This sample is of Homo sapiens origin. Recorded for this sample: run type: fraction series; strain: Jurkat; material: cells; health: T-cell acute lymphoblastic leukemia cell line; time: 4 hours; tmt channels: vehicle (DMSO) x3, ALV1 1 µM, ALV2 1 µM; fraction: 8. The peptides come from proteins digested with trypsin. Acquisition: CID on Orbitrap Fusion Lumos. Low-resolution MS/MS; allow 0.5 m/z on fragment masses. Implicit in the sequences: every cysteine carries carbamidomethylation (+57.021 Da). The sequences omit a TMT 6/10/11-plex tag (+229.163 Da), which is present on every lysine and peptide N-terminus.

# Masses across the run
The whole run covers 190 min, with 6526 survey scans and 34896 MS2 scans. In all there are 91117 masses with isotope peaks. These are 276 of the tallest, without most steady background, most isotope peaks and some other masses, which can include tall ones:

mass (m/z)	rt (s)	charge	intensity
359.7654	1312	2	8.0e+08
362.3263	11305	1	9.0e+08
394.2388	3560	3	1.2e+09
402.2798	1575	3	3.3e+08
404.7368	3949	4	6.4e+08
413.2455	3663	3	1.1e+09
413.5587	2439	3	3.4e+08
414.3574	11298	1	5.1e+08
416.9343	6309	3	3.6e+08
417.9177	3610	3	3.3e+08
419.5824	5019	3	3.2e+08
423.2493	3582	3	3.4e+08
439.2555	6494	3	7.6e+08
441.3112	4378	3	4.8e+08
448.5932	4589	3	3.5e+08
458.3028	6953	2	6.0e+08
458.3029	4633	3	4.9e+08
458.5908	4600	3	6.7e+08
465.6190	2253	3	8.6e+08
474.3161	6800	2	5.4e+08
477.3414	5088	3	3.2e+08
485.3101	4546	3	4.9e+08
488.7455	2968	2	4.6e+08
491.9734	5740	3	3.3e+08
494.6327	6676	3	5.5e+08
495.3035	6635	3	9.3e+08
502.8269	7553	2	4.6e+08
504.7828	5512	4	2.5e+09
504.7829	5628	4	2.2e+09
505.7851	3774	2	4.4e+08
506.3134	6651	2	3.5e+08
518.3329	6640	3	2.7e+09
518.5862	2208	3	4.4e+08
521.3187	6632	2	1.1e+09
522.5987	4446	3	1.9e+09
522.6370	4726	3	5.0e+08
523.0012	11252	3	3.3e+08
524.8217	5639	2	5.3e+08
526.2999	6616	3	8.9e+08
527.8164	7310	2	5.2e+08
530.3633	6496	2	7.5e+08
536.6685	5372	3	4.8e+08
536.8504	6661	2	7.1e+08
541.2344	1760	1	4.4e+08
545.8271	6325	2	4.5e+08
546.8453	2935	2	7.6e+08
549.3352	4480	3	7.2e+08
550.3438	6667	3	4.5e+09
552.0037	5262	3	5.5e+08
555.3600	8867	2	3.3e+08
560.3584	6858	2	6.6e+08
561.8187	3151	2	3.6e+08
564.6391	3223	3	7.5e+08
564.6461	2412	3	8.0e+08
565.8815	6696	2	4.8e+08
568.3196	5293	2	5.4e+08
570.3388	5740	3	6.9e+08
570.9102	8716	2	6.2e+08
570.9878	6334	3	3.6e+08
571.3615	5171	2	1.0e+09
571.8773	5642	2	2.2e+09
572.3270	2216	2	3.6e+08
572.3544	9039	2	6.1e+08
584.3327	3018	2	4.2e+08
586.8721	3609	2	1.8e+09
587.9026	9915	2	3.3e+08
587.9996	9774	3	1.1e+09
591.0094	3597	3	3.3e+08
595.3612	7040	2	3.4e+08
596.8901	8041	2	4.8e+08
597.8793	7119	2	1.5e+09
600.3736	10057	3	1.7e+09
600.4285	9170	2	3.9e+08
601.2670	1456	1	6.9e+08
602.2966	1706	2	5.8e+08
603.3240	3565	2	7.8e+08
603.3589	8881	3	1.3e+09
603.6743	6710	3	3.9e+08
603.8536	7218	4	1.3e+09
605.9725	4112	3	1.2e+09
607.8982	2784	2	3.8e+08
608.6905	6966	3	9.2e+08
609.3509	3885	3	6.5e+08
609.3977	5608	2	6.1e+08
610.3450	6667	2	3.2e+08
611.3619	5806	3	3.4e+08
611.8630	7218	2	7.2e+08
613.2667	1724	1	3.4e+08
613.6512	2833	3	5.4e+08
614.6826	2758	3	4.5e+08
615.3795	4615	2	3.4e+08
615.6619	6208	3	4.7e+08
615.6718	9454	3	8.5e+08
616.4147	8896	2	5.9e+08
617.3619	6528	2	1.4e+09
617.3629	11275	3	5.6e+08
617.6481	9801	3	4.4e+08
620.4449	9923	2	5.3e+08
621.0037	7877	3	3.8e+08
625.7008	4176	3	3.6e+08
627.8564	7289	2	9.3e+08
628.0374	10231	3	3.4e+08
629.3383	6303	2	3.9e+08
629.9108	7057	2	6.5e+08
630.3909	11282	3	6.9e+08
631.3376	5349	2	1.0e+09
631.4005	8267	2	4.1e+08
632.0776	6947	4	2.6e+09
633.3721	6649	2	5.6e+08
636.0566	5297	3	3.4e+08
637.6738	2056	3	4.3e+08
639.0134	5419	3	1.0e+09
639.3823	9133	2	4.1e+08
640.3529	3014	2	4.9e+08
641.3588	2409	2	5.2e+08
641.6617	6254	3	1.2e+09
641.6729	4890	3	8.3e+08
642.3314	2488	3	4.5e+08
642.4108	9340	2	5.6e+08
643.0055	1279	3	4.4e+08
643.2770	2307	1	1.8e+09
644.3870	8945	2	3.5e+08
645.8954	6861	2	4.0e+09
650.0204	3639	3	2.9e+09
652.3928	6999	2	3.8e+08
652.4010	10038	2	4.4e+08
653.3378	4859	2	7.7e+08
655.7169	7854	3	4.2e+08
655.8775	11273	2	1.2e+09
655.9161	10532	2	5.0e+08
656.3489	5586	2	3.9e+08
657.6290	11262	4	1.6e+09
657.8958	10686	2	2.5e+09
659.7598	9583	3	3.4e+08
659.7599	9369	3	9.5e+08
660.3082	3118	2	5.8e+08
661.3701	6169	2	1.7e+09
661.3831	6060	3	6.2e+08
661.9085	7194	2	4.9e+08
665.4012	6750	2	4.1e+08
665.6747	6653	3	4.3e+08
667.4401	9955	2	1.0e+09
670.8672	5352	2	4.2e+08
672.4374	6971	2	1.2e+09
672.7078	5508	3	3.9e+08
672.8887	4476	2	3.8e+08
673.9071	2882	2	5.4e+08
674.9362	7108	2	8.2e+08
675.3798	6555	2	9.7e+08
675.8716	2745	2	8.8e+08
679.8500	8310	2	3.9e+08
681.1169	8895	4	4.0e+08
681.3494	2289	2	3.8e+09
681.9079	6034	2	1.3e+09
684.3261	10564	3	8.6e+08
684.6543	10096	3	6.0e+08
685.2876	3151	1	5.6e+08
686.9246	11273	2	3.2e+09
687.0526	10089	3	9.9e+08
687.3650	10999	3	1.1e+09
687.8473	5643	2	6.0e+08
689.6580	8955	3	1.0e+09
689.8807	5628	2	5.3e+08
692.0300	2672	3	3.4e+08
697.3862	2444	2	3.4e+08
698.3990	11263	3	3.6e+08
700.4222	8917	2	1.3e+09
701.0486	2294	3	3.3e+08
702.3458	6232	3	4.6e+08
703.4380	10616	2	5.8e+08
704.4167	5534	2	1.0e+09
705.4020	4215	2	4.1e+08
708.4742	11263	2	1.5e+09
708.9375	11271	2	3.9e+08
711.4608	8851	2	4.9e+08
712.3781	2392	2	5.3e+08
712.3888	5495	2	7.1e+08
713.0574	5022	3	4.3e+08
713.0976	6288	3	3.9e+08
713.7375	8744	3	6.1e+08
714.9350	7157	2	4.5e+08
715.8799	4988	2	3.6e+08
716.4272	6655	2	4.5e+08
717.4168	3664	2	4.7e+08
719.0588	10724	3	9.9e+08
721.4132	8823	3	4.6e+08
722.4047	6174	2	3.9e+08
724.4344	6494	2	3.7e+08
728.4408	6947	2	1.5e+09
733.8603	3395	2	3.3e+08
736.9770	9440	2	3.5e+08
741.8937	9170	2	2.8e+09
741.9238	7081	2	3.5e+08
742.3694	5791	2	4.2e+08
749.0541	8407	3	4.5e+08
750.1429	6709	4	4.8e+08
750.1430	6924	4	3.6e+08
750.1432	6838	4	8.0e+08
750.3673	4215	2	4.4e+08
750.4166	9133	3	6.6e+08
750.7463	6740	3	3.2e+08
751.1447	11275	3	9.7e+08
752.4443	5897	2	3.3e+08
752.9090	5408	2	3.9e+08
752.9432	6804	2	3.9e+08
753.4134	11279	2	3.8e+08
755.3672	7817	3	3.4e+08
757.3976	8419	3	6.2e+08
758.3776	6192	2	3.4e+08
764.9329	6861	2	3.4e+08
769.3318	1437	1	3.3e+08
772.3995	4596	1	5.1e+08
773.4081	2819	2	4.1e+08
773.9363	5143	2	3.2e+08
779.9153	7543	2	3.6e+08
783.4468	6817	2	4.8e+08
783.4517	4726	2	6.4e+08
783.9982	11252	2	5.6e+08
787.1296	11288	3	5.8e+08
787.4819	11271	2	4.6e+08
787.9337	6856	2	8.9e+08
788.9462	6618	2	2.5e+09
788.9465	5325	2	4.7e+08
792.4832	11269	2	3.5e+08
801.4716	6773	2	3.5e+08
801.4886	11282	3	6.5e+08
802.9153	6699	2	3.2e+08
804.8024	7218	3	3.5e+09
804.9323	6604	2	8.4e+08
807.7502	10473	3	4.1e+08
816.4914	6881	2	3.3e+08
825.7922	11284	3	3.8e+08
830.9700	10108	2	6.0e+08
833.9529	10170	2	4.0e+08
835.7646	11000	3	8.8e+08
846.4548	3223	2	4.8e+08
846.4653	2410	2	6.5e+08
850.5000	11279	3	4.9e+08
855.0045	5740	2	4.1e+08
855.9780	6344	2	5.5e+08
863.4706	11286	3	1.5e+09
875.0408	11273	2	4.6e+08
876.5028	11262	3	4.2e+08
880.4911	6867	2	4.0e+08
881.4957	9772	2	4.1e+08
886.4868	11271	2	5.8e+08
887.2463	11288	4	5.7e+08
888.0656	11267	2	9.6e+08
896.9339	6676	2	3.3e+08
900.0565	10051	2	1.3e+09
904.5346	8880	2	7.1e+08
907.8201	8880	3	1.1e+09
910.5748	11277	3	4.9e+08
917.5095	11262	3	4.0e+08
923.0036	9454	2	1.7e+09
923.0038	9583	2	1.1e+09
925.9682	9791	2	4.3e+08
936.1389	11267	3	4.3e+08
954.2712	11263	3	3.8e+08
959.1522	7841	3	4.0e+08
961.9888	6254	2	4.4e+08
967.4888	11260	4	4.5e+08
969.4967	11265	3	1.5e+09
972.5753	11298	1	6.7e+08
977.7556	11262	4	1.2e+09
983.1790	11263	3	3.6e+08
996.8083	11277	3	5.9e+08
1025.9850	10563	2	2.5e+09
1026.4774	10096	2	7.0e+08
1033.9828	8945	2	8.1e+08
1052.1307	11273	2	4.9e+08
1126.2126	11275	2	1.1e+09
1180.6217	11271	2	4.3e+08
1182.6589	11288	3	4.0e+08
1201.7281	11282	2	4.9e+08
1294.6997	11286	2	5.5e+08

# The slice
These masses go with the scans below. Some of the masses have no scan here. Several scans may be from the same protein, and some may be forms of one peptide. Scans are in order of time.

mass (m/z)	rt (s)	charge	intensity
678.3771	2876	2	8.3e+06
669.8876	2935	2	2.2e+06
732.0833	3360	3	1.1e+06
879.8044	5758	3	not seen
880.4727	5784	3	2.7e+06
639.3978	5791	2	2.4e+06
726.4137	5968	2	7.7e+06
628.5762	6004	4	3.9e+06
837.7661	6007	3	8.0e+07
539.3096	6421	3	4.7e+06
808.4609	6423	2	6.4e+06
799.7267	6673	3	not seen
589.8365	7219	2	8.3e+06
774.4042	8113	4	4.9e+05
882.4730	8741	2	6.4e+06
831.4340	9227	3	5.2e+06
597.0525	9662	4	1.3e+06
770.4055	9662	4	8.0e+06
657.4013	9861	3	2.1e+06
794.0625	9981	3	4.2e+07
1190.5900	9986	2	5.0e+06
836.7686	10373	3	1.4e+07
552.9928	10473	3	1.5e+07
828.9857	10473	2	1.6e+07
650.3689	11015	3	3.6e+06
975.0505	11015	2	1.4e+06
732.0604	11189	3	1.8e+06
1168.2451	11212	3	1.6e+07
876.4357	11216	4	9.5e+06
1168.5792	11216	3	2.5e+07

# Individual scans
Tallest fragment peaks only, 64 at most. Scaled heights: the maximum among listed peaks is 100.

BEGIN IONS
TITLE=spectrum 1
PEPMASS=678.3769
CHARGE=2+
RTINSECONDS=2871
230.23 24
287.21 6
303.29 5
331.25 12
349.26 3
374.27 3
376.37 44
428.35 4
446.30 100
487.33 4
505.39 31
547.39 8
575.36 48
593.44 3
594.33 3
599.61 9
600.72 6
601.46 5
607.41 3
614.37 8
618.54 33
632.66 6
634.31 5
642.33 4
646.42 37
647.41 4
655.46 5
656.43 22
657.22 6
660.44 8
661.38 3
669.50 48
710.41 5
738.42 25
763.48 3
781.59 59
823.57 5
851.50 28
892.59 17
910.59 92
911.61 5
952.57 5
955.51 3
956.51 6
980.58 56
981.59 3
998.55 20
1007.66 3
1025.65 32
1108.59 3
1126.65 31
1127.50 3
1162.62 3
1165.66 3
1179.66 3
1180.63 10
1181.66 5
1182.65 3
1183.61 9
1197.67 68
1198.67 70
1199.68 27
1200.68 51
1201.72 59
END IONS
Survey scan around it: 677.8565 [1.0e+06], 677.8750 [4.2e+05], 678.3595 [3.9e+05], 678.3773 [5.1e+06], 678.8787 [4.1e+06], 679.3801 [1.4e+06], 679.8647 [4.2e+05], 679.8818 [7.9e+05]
Marked peaks: b2 = 446.30; y5 = 910.59; y4 = 781.59; b6 = 980.58; parent-H2O²⁺ = 669.50; b3 = 575.36; y1 = 376.37; y3 = 618.54; y6 = 1025.65; y2 = 505.39; b5 = 851.50; b4 = 738.42; y5-H2O = 892.59; b1 = 331.25; a3 = 547.39; a5 = 823.57; a4 = 710.41; a6 = 952.57; y5 M+1 = 911.61; y3-NH3 = 601.46; a1 = 303.29; b2-H2O = 428.35; y2-H2O = 487.33; y6-H2O = 1007.66; y4-H2O = 763.48; b6 M+1 = 981.59
Best hit: TDEYLEK 0.99

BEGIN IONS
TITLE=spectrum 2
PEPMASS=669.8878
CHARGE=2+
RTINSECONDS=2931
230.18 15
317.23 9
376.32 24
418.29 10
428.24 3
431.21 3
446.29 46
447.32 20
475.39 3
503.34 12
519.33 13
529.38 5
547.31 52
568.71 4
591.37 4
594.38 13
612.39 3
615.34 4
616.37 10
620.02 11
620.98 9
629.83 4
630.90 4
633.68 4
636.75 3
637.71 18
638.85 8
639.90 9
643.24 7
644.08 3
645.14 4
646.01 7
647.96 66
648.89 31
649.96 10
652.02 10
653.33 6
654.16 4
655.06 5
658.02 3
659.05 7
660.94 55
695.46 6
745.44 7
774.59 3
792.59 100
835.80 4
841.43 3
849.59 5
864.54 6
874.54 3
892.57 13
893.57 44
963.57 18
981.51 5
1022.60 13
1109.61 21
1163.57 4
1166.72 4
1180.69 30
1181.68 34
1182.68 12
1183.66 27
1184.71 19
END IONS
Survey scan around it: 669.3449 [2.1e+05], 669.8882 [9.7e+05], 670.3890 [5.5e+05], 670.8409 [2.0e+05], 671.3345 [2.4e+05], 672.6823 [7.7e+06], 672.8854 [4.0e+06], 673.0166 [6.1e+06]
Marked peaks: y5 = 792.59; parent-H2O²⁺ = 660.94; b3 = 547.31; b2 = 446.29; y6 = 893.57; y1 = 376.32; y2 = 447.32; b7 = 963.57; y7 = 1022.60; y3 = 594.38; b6 = 892.57; a3 = 519.33; a4 = 616.37; a2 = 418.29; b1 = 317.23; b5 = 745.44; y4 = 695.46; a6 = 864.54; b3-H2O = 529.38; y5-H2O = 774.59; b2-H2O = 428.24; b6-H2O = 874.54
Best hit: SETPTFAK 0.99

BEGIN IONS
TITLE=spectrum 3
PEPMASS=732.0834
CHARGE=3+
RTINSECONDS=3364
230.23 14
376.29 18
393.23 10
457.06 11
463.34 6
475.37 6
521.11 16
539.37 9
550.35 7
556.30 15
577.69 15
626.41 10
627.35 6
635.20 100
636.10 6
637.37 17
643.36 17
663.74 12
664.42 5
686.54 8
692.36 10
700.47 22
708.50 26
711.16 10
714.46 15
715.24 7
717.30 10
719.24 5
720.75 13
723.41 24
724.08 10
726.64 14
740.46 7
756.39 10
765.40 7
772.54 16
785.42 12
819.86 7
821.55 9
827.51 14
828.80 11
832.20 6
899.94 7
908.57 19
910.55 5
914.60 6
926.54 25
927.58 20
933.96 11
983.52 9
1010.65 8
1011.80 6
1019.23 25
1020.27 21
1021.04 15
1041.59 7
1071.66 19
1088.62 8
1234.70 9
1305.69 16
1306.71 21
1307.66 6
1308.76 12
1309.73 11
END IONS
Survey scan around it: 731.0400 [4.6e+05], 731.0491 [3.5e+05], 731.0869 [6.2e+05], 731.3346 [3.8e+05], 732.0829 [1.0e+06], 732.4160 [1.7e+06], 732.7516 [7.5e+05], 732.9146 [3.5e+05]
Marked peaks: b7²⁺ = 635.20; y6 = 926.54; y4-NH3 = 723.41; y1 = 376.29; b5²⁺ or y7²⁺ = 521.11; b6²⁺ or y8²⁺ = 577.69; b10²⁺ = 785.42; b8²⁺ = 663.74; b11²⁺ = 828.80; y12²⁺ = 933.96; b4²⁺ = 457.06; y3 = 626.41; y2 = 539.37; b2 = 686.54; y7 = 1041.59; y4 = 740.46; b3-H2O = 765.40
Best hit: VKPEQLDGENSYK 0.99

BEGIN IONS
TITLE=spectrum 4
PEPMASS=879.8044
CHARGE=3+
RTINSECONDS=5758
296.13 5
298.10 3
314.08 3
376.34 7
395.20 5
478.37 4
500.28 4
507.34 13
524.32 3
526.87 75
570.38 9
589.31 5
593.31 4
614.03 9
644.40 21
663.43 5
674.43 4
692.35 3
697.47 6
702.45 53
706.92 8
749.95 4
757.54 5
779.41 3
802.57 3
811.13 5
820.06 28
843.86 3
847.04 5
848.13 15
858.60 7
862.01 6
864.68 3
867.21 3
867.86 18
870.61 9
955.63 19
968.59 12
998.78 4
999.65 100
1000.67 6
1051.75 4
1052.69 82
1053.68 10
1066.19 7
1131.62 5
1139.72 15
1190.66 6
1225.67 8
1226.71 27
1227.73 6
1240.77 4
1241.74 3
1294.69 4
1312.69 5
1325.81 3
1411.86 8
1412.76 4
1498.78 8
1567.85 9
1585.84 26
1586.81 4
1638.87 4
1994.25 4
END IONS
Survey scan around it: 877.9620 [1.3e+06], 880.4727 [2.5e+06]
Marked peaks: b8 = 999.65; y7 = 1052.69; y7²⁺ = 526.87; b5 = 702.45; y13²⁺ = 820.06; y9 = 1226.71; b14 = 1585.84; y3 = 644.40; y6 = 955.63; y8 = 1139.72; y2 = 507.34; y16²⁺ = 968.59; b14-H2O = 1567.85; b7 = 870.61; y9²⁺ or y15³⁺ = 614.03; y8²⁺ = 570.38; b13 = 1498.78; b10 = 1225.67; b12 = 1411.86; y1 = 376.34; b19²⁺ = 1066.19; y5 = 858.60; b8 M+1 = 1000.67; y9 M+1 = 1227.73; b20²⁺ = 1131.62; y4 = 757.54; y13-H2O²⁺ = 811.13; y10²⁺ = 663.43; b11 = 1312.69; b4 = 589.31; a5 = 674.43; y6²⁺ = 478.37; y13 = 1638.87; b11-H2O = 1294.69; b14 M+1 = 1586.81; b13²⁺ = 749.95; y10 = 1325.81
Best hit: NTSGLPAEPESVSSPPTLHMK 0.99

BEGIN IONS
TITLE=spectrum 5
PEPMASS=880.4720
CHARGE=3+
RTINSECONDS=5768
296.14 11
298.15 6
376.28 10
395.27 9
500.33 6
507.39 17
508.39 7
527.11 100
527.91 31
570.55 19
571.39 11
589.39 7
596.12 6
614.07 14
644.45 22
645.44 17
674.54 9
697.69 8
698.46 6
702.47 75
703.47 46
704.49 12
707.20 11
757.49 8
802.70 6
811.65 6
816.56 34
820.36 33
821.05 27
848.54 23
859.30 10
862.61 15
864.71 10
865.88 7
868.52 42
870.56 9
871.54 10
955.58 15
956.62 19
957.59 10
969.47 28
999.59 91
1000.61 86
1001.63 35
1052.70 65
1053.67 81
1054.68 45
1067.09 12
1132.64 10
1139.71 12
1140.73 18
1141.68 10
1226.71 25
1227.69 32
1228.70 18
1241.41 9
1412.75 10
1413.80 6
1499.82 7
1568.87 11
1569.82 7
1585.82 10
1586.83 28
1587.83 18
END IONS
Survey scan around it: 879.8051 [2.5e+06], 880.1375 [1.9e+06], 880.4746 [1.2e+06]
Marked peaks: y7²⁺ = 527.11; b8 = 999.59; y18²⁺ = 1053.67; b5 = 702.47; y7 = 1052.70; y13²⁺ = 820.36; y9 = 1226.71; y3 = 644.45; y8²⁺ = 570.55; y2 = 507.39; y6 = 955.58; y8 = 1139.71; b14-NH3 = 1568.87; y11²⁺ = 707.20; b14 = 1585.82; y1 = 376.28; y11 = 1412.75; b7 = 870.56; y4 = 757.49; b14-NH3 M+1 = 1569.82; y2 M+1 = 508.39; b4 = 589.39; y11 M+1 = 1413.80; b8²⁺ = 500.33
Best hit: NTSGLPAEPESVSSPPTLHMK picked at isotope +2 0.99

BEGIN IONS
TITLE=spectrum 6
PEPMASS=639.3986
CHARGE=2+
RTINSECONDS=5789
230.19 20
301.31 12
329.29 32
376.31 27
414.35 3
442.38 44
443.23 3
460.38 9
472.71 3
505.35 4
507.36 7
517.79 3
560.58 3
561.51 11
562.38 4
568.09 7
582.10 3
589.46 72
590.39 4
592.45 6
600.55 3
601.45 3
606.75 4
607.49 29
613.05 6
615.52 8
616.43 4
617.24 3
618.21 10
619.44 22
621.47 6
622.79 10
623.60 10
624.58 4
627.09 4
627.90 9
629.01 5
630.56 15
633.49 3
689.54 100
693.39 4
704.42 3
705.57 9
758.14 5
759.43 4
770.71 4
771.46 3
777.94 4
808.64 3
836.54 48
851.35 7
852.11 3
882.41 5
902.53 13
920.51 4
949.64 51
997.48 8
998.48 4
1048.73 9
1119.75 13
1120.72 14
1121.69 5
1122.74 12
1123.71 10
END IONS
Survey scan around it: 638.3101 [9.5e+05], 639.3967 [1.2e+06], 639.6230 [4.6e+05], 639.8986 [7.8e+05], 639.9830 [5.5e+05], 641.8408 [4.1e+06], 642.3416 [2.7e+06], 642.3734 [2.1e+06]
Marked peaks: y4 = 689.54; b3 = 589.46; y6 = 949.64; y5 = 836.54; b2 = 442.38; b1 = 329.29; y1 = 376.31; parent-H2O²⁺ = 630.56; b6 = 902.53; a1 = 301.31; a3 = 561.51; y3 = 592.45; y2 = 505.35; b3 M+1 = 590.39; a2 = 414.35; b2 M+1 = 443.23
Best hit: VLFPSEK 0.99

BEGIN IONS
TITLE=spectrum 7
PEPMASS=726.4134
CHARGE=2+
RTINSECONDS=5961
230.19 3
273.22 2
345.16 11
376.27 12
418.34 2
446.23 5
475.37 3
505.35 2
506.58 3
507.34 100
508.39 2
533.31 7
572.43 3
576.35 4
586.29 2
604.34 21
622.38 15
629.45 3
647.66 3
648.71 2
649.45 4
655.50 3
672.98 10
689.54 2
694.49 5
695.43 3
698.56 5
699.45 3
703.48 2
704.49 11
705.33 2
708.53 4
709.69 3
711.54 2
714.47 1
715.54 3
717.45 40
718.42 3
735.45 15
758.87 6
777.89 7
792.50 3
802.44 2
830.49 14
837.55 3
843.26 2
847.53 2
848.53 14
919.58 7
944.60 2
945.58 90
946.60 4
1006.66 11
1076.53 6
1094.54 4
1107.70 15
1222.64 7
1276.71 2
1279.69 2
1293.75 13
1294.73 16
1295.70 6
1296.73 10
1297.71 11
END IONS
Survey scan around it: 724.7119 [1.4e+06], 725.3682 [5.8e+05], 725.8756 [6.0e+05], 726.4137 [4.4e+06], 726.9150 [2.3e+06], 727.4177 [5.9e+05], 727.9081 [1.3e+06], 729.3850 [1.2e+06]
Marked peaks: y2 = 507.34; b7 = 945.58; b4 = 604.34; y4 = 735.45; y3 = 622.38; y8 = 1107.70; b6 = 830.49; y5 = 848.53; y1 = 376.27; y7 = 1006.66; b1 = 345.16; y6 = 919.58; b3 = 533.31; b8 = 1076.53; b2 = 446.23; a4 = 576.35; b7 M+1 = 946.60; y2 M+1 = 508.39; b4-H2O = 586.29; a3 = 505.35; a2 = 418.34
Best hit: DTSAILDMK 0.99

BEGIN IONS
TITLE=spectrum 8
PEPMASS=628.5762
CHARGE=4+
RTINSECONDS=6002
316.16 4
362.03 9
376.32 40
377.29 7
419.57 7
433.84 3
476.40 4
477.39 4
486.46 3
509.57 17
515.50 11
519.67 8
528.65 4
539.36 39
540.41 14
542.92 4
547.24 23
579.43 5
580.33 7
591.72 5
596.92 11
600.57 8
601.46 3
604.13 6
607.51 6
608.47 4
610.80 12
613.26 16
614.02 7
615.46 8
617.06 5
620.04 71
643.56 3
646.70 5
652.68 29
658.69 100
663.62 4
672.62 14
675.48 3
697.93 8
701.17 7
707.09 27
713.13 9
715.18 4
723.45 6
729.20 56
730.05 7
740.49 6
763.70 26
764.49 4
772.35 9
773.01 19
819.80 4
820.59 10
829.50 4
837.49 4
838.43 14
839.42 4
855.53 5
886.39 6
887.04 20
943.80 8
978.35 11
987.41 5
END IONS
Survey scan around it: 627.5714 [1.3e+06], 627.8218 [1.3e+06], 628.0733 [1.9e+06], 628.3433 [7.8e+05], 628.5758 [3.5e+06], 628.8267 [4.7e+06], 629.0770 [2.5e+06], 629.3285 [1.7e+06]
Marked peaks: b12²⁺ = 729.20; y1 = 376.32; y2 = 539.36; y9²⁺ = 613.26; y2 M+1 = 540.41; y5-NH3 or a6 = 838.43; b11²⁺ = 672.62; b13²⁺ = 772.35; b16²⁺ = 943.80; y1 M+1 = 377.29; y4 = 740.49; y5 = 855.53; y5-H2O = 837.49
Best hit: IIHGSESMDSGISLDNSYK 0.99

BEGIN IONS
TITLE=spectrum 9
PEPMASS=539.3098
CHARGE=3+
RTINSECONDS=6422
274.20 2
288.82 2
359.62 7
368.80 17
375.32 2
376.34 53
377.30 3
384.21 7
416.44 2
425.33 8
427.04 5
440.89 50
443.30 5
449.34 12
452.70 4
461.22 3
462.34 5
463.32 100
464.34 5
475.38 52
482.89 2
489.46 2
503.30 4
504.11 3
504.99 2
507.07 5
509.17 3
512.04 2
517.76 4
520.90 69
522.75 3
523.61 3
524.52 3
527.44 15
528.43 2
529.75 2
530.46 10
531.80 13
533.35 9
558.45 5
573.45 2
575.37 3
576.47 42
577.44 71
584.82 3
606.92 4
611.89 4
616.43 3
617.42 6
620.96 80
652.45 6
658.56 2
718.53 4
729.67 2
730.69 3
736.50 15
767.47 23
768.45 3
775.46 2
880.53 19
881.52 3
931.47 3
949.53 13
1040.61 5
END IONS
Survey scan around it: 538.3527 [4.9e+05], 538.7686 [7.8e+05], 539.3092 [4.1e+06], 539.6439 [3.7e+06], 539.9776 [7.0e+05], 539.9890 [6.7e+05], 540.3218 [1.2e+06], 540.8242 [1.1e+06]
Marked peaks: y2 = 463.32; b9²⁺ = 620.96; b8²⁺ = 577.44; b7²⁺ = 520.90; y1 = 376.34; b6²⁺ = 440.89; y3 = 576.47; b5 = 767.47; b6 = 880.53; y4²⁺ = 368.80; y4 = 736.50; parent-H2O³⁺ = 533.35; y5²⁺ = 425.33; b4 = 652.45; b7 = 1040.61; y2 M+1 = 464.34; y3-H2O = 558.45; y1 M+1 = 377.30; b6 M+1 = 881.52; b5 M+1 = 768.45; y6²⁺ = 482.89
Best hit: EPPVDICLSK 0.99

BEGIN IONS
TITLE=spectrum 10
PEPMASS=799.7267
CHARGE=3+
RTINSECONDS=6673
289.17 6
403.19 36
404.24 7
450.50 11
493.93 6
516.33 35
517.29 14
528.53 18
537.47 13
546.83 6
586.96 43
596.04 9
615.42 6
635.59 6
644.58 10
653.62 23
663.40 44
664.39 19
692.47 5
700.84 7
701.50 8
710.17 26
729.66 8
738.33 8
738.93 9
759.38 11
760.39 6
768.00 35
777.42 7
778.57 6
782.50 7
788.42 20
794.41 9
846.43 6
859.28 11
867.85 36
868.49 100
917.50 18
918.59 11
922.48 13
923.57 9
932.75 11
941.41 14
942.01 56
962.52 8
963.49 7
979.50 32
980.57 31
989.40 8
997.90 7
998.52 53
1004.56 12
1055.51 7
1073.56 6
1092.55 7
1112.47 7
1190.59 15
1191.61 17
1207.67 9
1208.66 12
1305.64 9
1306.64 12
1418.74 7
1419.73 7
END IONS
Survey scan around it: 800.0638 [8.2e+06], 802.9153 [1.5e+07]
Marked peaks: y5 = 663.40; b10-H2O²⁺ = 586.96; y3 = 403.19; b15²⁺ = 867.85; y4 = 516.33; y8 = 979.50; b12²⁺ = 710.17; b11²⁺ or y11²⁺ = 653.62; y5 M+1 = 664.39; b7 = 917.50; b10 = 1190.59; b16²⁺ = 941.41; y4 M+1 = 517.29; y7 = 922.48; y11 = 1306.64; b8 = 1004.56; b5 = 759.38; b7 M+1 = 918.59; b16-H2O²⁺ = 932.75; y7 M+1 = 923.57; b10²⁺ = 596.04; y6 = 794.41; y10 = 1207.67; b11 = 1305.64; b13-H2O²⁺ = 729.66; y8-NH3 = 962.52; b13²⁺ = 738.33; b17²⁺ = 997.90; b12 M+1 = 1419.73; y3 M+1 = 404.24; y6-NH3 = 777.42; b12 = 1418.74; y9 = 1092.55; b12-H2O²⁺ = 700.84; b3 = 615.42; b9-H2O = 1073.56; y2 = 289.17; b5 M+1 = 760.39; y9²⁺ = 546.83; b6 = 846.43
Best hit: QQEGSSASSVDLGQMFINNR 0.99

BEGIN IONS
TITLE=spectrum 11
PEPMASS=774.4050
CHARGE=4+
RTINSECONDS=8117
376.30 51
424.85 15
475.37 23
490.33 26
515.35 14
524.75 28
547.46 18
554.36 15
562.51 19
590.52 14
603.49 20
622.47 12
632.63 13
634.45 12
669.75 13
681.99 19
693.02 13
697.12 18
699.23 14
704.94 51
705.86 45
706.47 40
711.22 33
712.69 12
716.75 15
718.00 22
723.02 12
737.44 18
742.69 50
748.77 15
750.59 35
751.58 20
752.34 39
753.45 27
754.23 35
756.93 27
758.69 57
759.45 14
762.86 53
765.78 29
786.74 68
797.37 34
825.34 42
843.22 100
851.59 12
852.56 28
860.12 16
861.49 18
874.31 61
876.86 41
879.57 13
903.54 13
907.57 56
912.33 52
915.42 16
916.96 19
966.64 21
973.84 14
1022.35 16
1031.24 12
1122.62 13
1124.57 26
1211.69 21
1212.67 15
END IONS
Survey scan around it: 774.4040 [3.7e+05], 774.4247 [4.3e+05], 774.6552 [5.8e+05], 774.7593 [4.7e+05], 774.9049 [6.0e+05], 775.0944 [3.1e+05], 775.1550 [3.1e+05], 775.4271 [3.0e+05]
Marked peaks: b14²⁺ = 843.22; b13²⁺ = 786.74; b22³⁺ = 874.31; y1 = 376.30; b21³⁺ = 825.34; y5 = 852.56; y2 = 475.37; b12²⁺ = 718.00; y4 = 737.44; b17²⁺ or y16-H2O²⁺ = 1022.35; b6²⁺ = 424.85; y16²⁺ = 1031.24; y3 = 622.47
Best hit: VEPVGHADTGLEHIPNFSLDDM(+15.99)VK 0.99

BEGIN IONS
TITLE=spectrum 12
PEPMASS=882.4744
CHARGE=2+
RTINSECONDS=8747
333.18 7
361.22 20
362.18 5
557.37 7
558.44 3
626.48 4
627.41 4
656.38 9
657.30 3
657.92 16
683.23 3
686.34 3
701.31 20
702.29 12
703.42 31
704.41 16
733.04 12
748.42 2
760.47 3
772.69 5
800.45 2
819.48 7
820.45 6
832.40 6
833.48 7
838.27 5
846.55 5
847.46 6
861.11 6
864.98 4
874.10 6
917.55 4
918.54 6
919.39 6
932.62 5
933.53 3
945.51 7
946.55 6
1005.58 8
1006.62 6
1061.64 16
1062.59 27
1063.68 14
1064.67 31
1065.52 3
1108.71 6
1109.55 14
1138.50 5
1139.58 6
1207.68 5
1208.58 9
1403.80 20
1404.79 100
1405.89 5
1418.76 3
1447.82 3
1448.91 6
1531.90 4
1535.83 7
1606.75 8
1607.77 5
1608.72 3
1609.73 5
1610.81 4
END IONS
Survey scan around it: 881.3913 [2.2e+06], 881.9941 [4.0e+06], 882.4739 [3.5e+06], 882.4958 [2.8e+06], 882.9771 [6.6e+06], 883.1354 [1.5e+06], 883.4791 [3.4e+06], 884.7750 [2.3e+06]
Marked peaks: y6 = 703.42; y12 = 1403.80; b1 = 361.22; y6 M+1 = 704.41; b7 = 1061.64; b4 = 656.38; b5 = 819.48; b3 = 557.37; a1 = 333.18; y8 = 945.51; y9 = 1108.71; y7 = 832.40; y10 = 1207.68; b1 M+1 = 362.18; b6 = 932.62; b3 M+1 = 558.44; y6-NH3 = 686.34; b6 M+1 = 933.53; b4 M+1 = 657.30
Best hit: MPVVYLEPCAVTR 0.99

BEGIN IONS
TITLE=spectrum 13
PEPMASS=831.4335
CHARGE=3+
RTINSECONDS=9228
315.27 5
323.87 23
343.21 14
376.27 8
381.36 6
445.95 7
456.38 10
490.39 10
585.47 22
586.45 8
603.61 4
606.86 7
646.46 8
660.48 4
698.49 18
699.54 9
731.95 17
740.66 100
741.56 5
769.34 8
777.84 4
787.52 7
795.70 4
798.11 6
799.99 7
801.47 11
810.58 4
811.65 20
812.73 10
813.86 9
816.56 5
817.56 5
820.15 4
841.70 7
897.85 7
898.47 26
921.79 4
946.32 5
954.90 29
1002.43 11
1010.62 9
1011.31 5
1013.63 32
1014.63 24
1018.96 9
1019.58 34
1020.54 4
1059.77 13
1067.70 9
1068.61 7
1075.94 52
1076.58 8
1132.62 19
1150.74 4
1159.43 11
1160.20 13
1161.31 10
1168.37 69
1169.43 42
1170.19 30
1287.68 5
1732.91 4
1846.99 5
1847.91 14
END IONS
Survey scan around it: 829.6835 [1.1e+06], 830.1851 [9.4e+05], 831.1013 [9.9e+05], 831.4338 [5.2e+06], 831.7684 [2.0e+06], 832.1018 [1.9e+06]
Marked peaks: y9²⁺ = 740.66; y15²⁺ = 1075.94; y6 = 1019.58; b7 = 1013.63; y13²⁺ = 954.90; b7 M+1 = 1014.63; y3²⁺ = 323.87; b3 = 585.47; b5 = 811.65; b4 = 698.49; b1 = 343.21; b14²⁺ or y6-NH3 = 1002.43; y2 = 490.39; b5 M+1 = 812.73; b2 = 456.38; y14²⁺ = 1018.96; b4 M+1 = 699.54; y1 = 376.27; y3 = 646.46; b3 M+1 = 586.45; y11²⁺ = 841.70; y5²⁺ = 445.95; y12²⁺ = 897.85; y10²⁺ = 798.11; y4²⁺ = 381.36; a1 = 315.27; b13 = 1846.99; b9 = 1287.68; y6 M+1 = 1020.54; y7²⁺ = 603.61; y8²⁺ = 660.48
Best hit: LIEIISDCNWEEDRNK 0.99

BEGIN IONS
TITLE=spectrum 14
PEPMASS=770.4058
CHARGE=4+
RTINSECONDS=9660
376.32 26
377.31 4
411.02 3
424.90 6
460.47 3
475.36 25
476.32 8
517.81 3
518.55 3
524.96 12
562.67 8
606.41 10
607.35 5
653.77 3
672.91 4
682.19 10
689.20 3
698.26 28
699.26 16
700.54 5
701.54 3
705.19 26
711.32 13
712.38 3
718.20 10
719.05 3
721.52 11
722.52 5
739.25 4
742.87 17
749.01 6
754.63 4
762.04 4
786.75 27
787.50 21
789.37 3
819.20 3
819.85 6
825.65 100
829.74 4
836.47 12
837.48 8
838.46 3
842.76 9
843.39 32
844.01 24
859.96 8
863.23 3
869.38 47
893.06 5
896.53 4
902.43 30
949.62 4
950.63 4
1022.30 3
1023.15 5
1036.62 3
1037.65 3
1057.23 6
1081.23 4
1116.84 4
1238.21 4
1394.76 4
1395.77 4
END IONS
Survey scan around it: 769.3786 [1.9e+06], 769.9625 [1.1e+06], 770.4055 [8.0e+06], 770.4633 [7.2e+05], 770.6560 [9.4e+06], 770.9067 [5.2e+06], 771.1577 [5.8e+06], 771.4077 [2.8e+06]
Compared with scan 11, the neutral mass is about 16.00 Da lighter. Recurring here: scan 11's b6²⁺, b12²⁺, b14²⁺, y1 and y2. Moved by the same mass, divided by the ion's charge: that scan's y3 to 606.41, y4 to 721.52, y5 to 836.47, y16²⁺ to 1023.15.
Marked peaks: b14²⁺ = 843.39; b13²⁺ or b20³⁺ = 786.75; y1 = 376.32; y2 = 475.36; b5 = 711.32; y5 = 836.47; b13³⁺ = 524.96; y4 = 721.52; y3 = 606.41; b12²⁺ = 718.20; y2 M+1 = 476.32; b14³⁺ = 562.67; y5 M+1 = 837.48; b6²⁺ = 424.90; y3 M+1 = 607.35; y4 M+1 = 722.52; y16²⁺ = 1023.15; y1 M+1 = 377.31; y6 = 949.62; y10 = 1394.76; y11²⁺ = 754.63; b7²⁺ = 460.47; b17²⁺ = 1022.30; y7 = 1036.62; b8²⁺ = 517.81; b5 M+1 = 712.38
Best hit: VEPVGHADTGLEHIPNFSLDDMVK 0.99

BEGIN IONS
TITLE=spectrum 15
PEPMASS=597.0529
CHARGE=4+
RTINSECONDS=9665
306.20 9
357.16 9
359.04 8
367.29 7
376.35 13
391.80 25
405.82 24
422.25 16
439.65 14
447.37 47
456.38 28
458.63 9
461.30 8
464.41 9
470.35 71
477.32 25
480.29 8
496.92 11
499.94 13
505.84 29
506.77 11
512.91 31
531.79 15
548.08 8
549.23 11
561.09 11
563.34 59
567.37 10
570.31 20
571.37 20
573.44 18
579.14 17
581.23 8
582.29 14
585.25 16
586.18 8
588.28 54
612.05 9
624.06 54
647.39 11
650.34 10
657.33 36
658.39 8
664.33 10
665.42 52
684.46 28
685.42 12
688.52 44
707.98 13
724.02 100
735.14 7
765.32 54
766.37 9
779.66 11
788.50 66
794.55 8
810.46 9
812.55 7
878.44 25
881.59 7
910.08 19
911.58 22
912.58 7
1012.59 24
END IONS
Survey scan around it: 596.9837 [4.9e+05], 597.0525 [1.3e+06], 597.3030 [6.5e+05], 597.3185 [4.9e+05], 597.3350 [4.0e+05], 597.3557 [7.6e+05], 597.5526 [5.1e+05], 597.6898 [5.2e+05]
Marked peaks: y12²⁺ = 724.02; b6²⁺ = 470.35; y13²⁺ = 788.50; y14³⁺ = 588.28; y10²⁺ = 624.06; y11²⁺ = 688.52; b7²⁺ = 505.84; b5²⁺ = 405.82; b8²⁺ = 570.31; y15²⁺ = 910.08; y9²⁺ = 573.44; y8²⁺ = 499.94; b3 = 567.37; b5 = 810.46; y2 = 306.20; y7²⁺ = 464.41; b2 = 480.29; y4 = 548.08; b1 = 367.29; y14²⁺ = 881.59
Best hit: HLSGWEAETFALEHLEMR 0.99

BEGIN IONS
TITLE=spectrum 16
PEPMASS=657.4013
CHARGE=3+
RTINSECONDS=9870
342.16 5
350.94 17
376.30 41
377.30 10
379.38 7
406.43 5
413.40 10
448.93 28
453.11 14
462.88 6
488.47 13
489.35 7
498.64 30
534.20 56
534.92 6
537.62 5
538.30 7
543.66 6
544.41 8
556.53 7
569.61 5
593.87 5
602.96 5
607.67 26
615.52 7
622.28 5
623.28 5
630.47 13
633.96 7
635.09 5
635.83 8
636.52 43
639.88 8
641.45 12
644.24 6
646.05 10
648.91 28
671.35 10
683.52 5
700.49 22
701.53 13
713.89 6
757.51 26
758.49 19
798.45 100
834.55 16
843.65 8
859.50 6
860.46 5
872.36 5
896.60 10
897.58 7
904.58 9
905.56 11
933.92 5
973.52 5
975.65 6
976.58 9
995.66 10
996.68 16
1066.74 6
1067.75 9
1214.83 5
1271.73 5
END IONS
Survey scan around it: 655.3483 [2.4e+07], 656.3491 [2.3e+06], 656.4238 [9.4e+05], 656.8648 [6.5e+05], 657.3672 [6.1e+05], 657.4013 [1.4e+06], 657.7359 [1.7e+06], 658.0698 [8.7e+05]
Marked peaks: b13²⁺ = 798.45; b8²⁺ = 534.20; y1 = 376.30; b7²⁺ = 498.64; b6²⁺ = 448.93; b9²⁺ = 607.67; y5 = 757.51; y4 = 700.49; y4²⁺ = 350.94; y7²⁺ = 488.47; b5²⁺ = 413.40; b7 = 995.66; b6 = 896.60; y1 M+1 = 377.30; y6 = 904.58; b10²⁺ = 635.83; y5²⁺ = 379.38; b6 M+1 = 897.58; b8 = 1066.74; y7 = 975.65; y4-NH3 = 683.52
Best hit: ILQQLAVAM(+15.99)GPNIK 0.99

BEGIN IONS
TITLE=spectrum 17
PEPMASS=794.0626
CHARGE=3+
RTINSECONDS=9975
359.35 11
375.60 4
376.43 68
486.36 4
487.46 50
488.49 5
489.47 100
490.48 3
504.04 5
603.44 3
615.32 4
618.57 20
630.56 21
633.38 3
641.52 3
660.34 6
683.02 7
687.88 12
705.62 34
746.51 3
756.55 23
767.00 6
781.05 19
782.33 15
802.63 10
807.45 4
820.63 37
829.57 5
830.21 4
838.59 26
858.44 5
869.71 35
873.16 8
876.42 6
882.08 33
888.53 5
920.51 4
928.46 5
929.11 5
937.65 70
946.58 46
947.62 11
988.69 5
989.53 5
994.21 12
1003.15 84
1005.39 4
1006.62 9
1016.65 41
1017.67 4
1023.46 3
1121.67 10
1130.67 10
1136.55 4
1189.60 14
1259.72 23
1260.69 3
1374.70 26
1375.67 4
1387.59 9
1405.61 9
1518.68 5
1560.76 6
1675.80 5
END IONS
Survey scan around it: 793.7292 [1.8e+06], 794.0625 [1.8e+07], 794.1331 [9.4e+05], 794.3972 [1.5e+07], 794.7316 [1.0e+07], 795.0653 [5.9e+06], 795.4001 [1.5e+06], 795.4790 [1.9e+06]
Marked peaks: y2 = 489.47; b15²⁺ = 1003.15; b14-H2O²⁺ = 937.65; y1 = 376.43; b2 = 487.46; b14²⁺ = 946.58; b7 = 1016.65; y5 = 820.63; b6 = 869.71; y4 = 705.62; b13²⁺ = 882.08; b12²⁺ = 838.59; b10 = 1374.70; b9 = 1259.72; b5 or y10²⁺ = 756.55; b9²⁺ = 630.56; y3 = 618.57; b11²⁺ = 781.05; b15-H2O²⁺ = 994.21; b10²⁺ = 687.88; b1 = 359.35; b8 = 1130.67; y7 = 1121.67; y5-H2O = 802.63; y6 = 1006.62; b13-H2O²⁺ = 873.16; y9²⁺ = 683.02; b11 = 1560.76; b12-H2O²⁺ = 829.57; b12 = 1675.80; b2 M+1 = 488.49; y6²⁺ = 504.04; b7 M+1 = 1017.67; b10 M+1 = 1375.67; b4 = 641.52; b9 M+1 = 1260.69; y2 M+1 = 490.48
Best hit: EQPGDLFNEDWDSELK 0.99

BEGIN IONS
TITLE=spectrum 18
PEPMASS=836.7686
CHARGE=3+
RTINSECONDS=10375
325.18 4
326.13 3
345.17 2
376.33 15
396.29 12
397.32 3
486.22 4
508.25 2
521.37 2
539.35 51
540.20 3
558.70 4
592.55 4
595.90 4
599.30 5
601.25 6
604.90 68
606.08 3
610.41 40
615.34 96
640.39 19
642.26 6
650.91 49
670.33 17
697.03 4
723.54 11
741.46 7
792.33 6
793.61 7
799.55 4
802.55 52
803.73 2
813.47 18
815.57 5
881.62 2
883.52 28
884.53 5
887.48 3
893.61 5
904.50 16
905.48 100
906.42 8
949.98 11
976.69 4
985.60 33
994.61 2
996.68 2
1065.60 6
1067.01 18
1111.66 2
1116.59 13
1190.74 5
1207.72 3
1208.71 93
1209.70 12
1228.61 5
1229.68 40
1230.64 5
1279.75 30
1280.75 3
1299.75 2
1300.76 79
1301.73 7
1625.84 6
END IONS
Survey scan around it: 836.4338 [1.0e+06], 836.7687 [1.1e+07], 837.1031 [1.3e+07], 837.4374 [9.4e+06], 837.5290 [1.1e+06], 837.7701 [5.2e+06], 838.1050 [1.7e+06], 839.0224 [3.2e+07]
Marked peaks: b6 = 905.48; b9²⁺ = 615.34; y8 = 1208.71; b10 = 1300.76; y8²⁺ = 604.90; y12²⁺ = 802.55; y2 = 539.35; b10²⁺ = 650.91; y3 = 610.41; b9 = 1229.68; b16²⁺ = 985.60; y9 = 1279.75; y5 = 883.52; y9²⁺ = 640.39; b13²⁺ = 813.47; b17²⁺ = 1067.01; y1 = 376.33; b8 = 1116.59; y8 M+1 = 1209.70; b15²⁺ = 949.98; y4 = 723.54; b6 M+1 = 906.42; b10 M+1 = 1301.73; y12-H2O²⁺ = 793.61; b5 = 792.33; b13 = 1625.84; b14²⁺ = 893.61; b9 M+1 = 1230.64; y8-H2O = 1190.74; b16-H2O²⁺ = 976.69; y10²⁺ = 697.03; b6-H2O = 887.48; y9 M+1 = 1280.75; y2 M+1 = 540.20; y6 = 996.68; y2-H2O = 521.37; y7 = 1111.66
Best hit: SEEGCIPNIAPDICIAYK 0.99

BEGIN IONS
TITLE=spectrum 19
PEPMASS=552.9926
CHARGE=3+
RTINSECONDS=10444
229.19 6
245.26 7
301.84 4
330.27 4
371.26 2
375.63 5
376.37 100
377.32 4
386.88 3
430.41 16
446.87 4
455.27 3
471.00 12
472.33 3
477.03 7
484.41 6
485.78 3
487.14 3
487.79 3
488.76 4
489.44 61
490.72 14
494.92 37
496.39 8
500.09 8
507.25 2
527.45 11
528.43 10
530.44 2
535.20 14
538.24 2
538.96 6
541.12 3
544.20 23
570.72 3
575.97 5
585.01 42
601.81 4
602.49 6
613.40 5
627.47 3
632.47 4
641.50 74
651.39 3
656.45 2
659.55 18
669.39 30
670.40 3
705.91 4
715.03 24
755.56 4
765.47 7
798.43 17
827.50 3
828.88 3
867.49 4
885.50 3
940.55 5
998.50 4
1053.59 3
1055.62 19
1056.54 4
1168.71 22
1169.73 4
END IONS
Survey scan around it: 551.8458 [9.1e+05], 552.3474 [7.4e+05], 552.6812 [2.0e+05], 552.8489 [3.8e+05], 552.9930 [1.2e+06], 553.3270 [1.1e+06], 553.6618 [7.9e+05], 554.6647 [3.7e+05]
Marked peaks: y1 = 376.37; y2 = 489.44; b8²⁺ = 585.01; b8 = 1168.71; b7 = 1055.62; b6²⁺ = 471.00; y2²⁺ = 245.26; y3 = 602.49; b6 = 940.55; y3²⁺ = 301.84; b8 M+1 = 1169.73; b7 M+1 = 1056.54
Best hit: FIESAYDIIK 0.99

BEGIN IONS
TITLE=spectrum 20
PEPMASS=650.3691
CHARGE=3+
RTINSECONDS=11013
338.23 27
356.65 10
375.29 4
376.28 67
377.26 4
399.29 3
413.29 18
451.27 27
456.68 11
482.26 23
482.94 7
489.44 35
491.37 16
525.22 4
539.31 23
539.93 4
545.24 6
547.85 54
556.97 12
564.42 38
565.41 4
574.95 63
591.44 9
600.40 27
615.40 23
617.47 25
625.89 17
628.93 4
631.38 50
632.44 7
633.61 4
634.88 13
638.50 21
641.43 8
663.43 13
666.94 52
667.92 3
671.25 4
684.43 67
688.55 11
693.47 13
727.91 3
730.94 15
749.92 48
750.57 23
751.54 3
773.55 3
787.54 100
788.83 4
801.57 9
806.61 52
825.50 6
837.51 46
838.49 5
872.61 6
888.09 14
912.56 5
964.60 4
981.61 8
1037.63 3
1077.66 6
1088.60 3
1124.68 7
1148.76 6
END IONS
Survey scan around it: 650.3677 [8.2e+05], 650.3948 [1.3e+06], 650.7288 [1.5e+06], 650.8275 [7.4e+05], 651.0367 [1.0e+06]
Marked peaks: b11-H2O²⁺ or a4 = 684.43; b8-H2O²⁺ = 547.85; b13²⁺ = 806.61; b12²⁺ = 749.92; y7 = 837.51; y4 = 564.42; y2 = 338.23; b9²⁺ = 600.40; y3 = 451.27; b3 = 615.40; y6 = 750.57; b5²⁺ = 413.29; b7-H2O²⁺ = 491.37; b14²⁺ = 888.09; b10-H2O²⁺ = 634.88; b11²⁺ = 693.47; y5 = 663.43; b8²⁺ = 556.97; b9-H2O²⁺ = 591.44; b7-H2O = 981.61; y10 = 1124.68; b5 = 825.50; y7 M+1 = 838.49; b6 = 912.56; y4 M+1 = 565.41; y9 = 1037.63; y6 M+1 = 751.54
Best hit: EQQPLSSLSSVLLYR 0.99

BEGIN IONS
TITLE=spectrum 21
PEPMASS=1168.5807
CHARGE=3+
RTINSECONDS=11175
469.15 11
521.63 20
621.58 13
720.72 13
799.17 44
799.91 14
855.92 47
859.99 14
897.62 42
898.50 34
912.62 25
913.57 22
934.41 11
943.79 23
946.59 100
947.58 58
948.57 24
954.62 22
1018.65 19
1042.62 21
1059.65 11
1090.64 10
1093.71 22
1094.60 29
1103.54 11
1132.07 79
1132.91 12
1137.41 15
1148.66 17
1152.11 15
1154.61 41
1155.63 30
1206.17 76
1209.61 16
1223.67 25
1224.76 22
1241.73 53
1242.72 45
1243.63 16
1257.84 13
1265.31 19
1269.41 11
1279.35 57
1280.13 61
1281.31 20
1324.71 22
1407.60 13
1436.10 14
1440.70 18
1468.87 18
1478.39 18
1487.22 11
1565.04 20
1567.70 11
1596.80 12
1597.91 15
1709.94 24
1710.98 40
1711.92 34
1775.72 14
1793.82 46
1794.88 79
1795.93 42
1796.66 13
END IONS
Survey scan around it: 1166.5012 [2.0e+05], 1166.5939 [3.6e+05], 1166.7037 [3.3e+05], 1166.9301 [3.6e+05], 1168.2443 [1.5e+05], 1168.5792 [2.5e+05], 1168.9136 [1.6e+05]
Marked peaks: y7 = 946.59; y7 M+1 = 947.58; b20²⁺ = 1279.35; b9 = 1241.73; b13²⁺ = 855.92; y14 = 1793.82; b9 M+1 = 1242.72; b12²⁺ = 799.17; y14²⁺ = 897.62; b8 = 1154.61; b8 M+1 = 1155.63; b9-H2O = 1223.67; b6 = 912.62; b13 = 1709.94; b9-H2O M+1 = 1224.76; y8 = 1093.71; b7²⁺ = 521.63; y16²⁺ = 1018.65; b23²⁺ = 1436.10; b9²⁺ = 621.58; b12 = 1596.80; y12 = 1567.70; b17²⁺ = 1090.64
Best hit: HGFELVELSPEELPEEDDDFPESTGVK picked at isotope +1 0.99

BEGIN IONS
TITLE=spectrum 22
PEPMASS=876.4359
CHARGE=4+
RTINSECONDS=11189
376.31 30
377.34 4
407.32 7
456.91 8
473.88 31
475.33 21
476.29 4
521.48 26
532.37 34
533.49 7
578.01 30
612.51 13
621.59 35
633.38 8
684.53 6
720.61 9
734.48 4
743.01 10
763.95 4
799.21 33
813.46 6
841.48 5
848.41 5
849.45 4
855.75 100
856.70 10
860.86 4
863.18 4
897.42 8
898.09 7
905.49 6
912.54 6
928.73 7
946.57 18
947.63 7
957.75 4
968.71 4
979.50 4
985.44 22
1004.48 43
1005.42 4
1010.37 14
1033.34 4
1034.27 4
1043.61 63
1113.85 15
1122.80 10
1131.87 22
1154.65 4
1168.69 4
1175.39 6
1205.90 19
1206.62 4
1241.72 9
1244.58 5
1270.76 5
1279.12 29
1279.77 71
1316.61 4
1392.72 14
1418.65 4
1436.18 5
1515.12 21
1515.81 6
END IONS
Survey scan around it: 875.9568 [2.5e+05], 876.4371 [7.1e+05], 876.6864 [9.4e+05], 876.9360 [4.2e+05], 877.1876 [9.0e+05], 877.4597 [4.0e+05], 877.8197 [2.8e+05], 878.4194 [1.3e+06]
Marked peaks: b13²⁺ = 855.75; b9²⁺ = 621.59; y3 = 532.37; b12²⁺ = 799.21; y7²⁺ = 473.88; b8²⁺ = 578.01; y1 = 376.31; b20²⁺ = 1279.12; b7²⁺ = 521.48; y18²⁺ = 1131.87; y2 = 475.33; b25²⁺ = 1515.12; b19²⁺ = 1205.90; y7 = 946.57; b9-H2O²⁺ = 612.51; y18-H2O²⁺ = 1122.80; b9 = 1241.72; y5 = 720.61; b6²⁺ = 456.91; y14²⁺ = 897.42; y4 = 633.38; y3 M+1 = 533.49; y7 M+1 = 947.63; b6 = 912.54; y19²⁺ = 1175.39; b5 = 813.46; b8 = 1154.65; y1 M+1 = 377.34; y2 M+1 = 476.29; b16²⁺ = 1033.34; b11²⁺ = 734.48; b15²⁺ = 968.71
Best hit: HGFELVELSPEELPEEDDDFPESTGVK 0.99

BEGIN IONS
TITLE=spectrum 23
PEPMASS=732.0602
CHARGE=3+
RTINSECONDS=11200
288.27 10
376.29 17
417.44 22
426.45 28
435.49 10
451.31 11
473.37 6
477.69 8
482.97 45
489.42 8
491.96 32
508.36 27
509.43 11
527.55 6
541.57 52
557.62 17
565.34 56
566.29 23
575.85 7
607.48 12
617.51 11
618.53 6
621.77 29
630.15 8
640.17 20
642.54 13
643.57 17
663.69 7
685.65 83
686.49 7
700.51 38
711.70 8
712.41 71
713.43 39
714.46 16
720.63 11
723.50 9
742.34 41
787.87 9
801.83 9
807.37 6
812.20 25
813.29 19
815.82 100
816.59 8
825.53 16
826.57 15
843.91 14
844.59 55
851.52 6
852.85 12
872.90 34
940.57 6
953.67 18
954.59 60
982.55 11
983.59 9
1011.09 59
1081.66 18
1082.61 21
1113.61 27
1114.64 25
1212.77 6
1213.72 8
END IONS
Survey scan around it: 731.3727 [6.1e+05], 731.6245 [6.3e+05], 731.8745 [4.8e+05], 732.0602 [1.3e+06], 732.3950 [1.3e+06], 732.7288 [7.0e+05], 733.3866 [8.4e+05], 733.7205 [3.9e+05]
Marked peaks: b12²⁺ = 815.82; b10²⁺ = 685.65; y6 = 712.41; y5 = 565.34; b8²⁺ = 541.57; b11²⁺ = 742.34; y6 M+1 = 713.43; b14²⁺ = 872.90; b7²⁺ = 491.96; b9²⁺ = 621.77; y4 = 508.36; y9 = 1113.61; y5 M+1 = 566.29; b8 = 1081.66; y8 = 953.67; y9²⁺ = 557.62; y7 = 825.53; b13²⁺ = 843.91; y4 M+1 = 509.43; y3 = 451.31; b7 = 982.55; b6²⁺ = 435.49; y2 = 288.27; y8²⁺ = 477.69; y11²⁺ = 663.69; y10 = 1212.77; b6-H2O = 851.52
Best hit: HTQATTLVCQIFGGYLR 0.99

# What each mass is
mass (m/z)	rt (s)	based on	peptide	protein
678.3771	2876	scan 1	TDEYLEK	SMPD4
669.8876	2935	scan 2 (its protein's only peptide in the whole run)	SETPTFAK	CDT1 (rests on one peptide)
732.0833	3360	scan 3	VKPEQLDGENSYK	USP42
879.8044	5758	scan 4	NTSGLPAEPESVSSPPTLHMK	MGA
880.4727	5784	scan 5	NTSGLPAEPESVSSPPTLHMK picked at isotope +2	MGA
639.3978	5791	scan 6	VLFPSEK	USP42
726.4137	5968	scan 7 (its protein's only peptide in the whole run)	DTSAILDMK	DPH7 (rests on one peptide)
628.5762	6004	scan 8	IIHGSESMDSGISLDNSYK	CASP3
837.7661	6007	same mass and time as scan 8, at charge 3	IIHGSESMDSGISLDNSYK	CASP3
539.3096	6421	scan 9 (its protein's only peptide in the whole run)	EPPVDICLSK	LRR1 (rests on one peptide)
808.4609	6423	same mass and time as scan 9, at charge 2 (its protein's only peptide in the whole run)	EPPVDICLSK	LRR1 (rests on one peptide)
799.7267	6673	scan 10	QQEGSSASSVDLGQMFINNR	MGA
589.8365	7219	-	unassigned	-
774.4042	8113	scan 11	VEPVGHADTGLEHIPNFSLDDM(+15.99)VK	PARD3
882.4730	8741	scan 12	MPVVYLEPCAVTR	MGA
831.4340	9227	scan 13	LIEIISDCNWEEDRNK	MGA
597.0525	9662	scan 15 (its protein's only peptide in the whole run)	HLSGWEAETFALEHLEMR	POLE (rests on one peptide)
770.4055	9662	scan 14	VEPVGHADTGLEHIPNFSLDDMVK	PARD3
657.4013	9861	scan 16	ILQQLAVAM(+15.99)GPNIK	CKAP5
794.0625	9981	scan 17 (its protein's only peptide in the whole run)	EQPGDLFNEDWDSELK	COPRS (rests on one peptide)
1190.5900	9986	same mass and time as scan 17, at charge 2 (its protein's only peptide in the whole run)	EQPGDLFNEDWDSELK	COPRS (rests on one peptide)
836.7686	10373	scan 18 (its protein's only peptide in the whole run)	SEEGCIPNIAPDICIAYK	ORC3 (rests on one peptide)
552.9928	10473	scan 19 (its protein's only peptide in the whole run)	FIESAYDIIK	CFAP69 (rests on one peptide)
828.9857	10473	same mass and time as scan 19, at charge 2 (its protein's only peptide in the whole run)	FIESAYDIIK	CFAP69 (rests on one peptide)
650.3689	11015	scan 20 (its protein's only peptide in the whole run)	EQQPLSSLSSVLLYR	STK11IP (rests on one peptide)
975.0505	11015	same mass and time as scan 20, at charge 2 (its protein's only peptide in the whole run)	EQQPLSSLSSVLLYR	STK11IP (rests on one peptide)
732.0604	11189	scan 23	HTQATTLVCQIFGGYLR	USP42
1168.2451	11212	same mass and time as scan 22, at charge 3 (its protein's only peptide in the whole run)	HGFELVELSPEELPEEDDDFPESTGVK	AAGAB (rests on one peptide)
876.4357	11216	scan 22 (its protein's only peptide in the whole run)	HGFELVELSPEELPEEDDDFPESTGVK	AAGAB (rests on one peptide)
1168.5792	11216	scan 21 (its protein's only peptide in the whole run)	HGFELVELSPEELPEEDDDFPESTGVK picked at isotope +1	AAGAB (rests on one peptide)

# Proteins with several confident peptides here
- Scans 3, 6 and 23: 3 peptides of Ubiquitin carboxyl-terminal hydrolase 42 (USP42, Q9H9J4). These scans cover residues 92-98, 223-239 and 278-290 of its 1324 residues.
- Scans 4, 5, 10, 12 and 13: 4 peptides of MAX gene-associated protein (MGA, Q8IWI9). These scans cover residues 466-478, 1335-1350, 2547-2566 and 2950-2970 of its 3065 residues.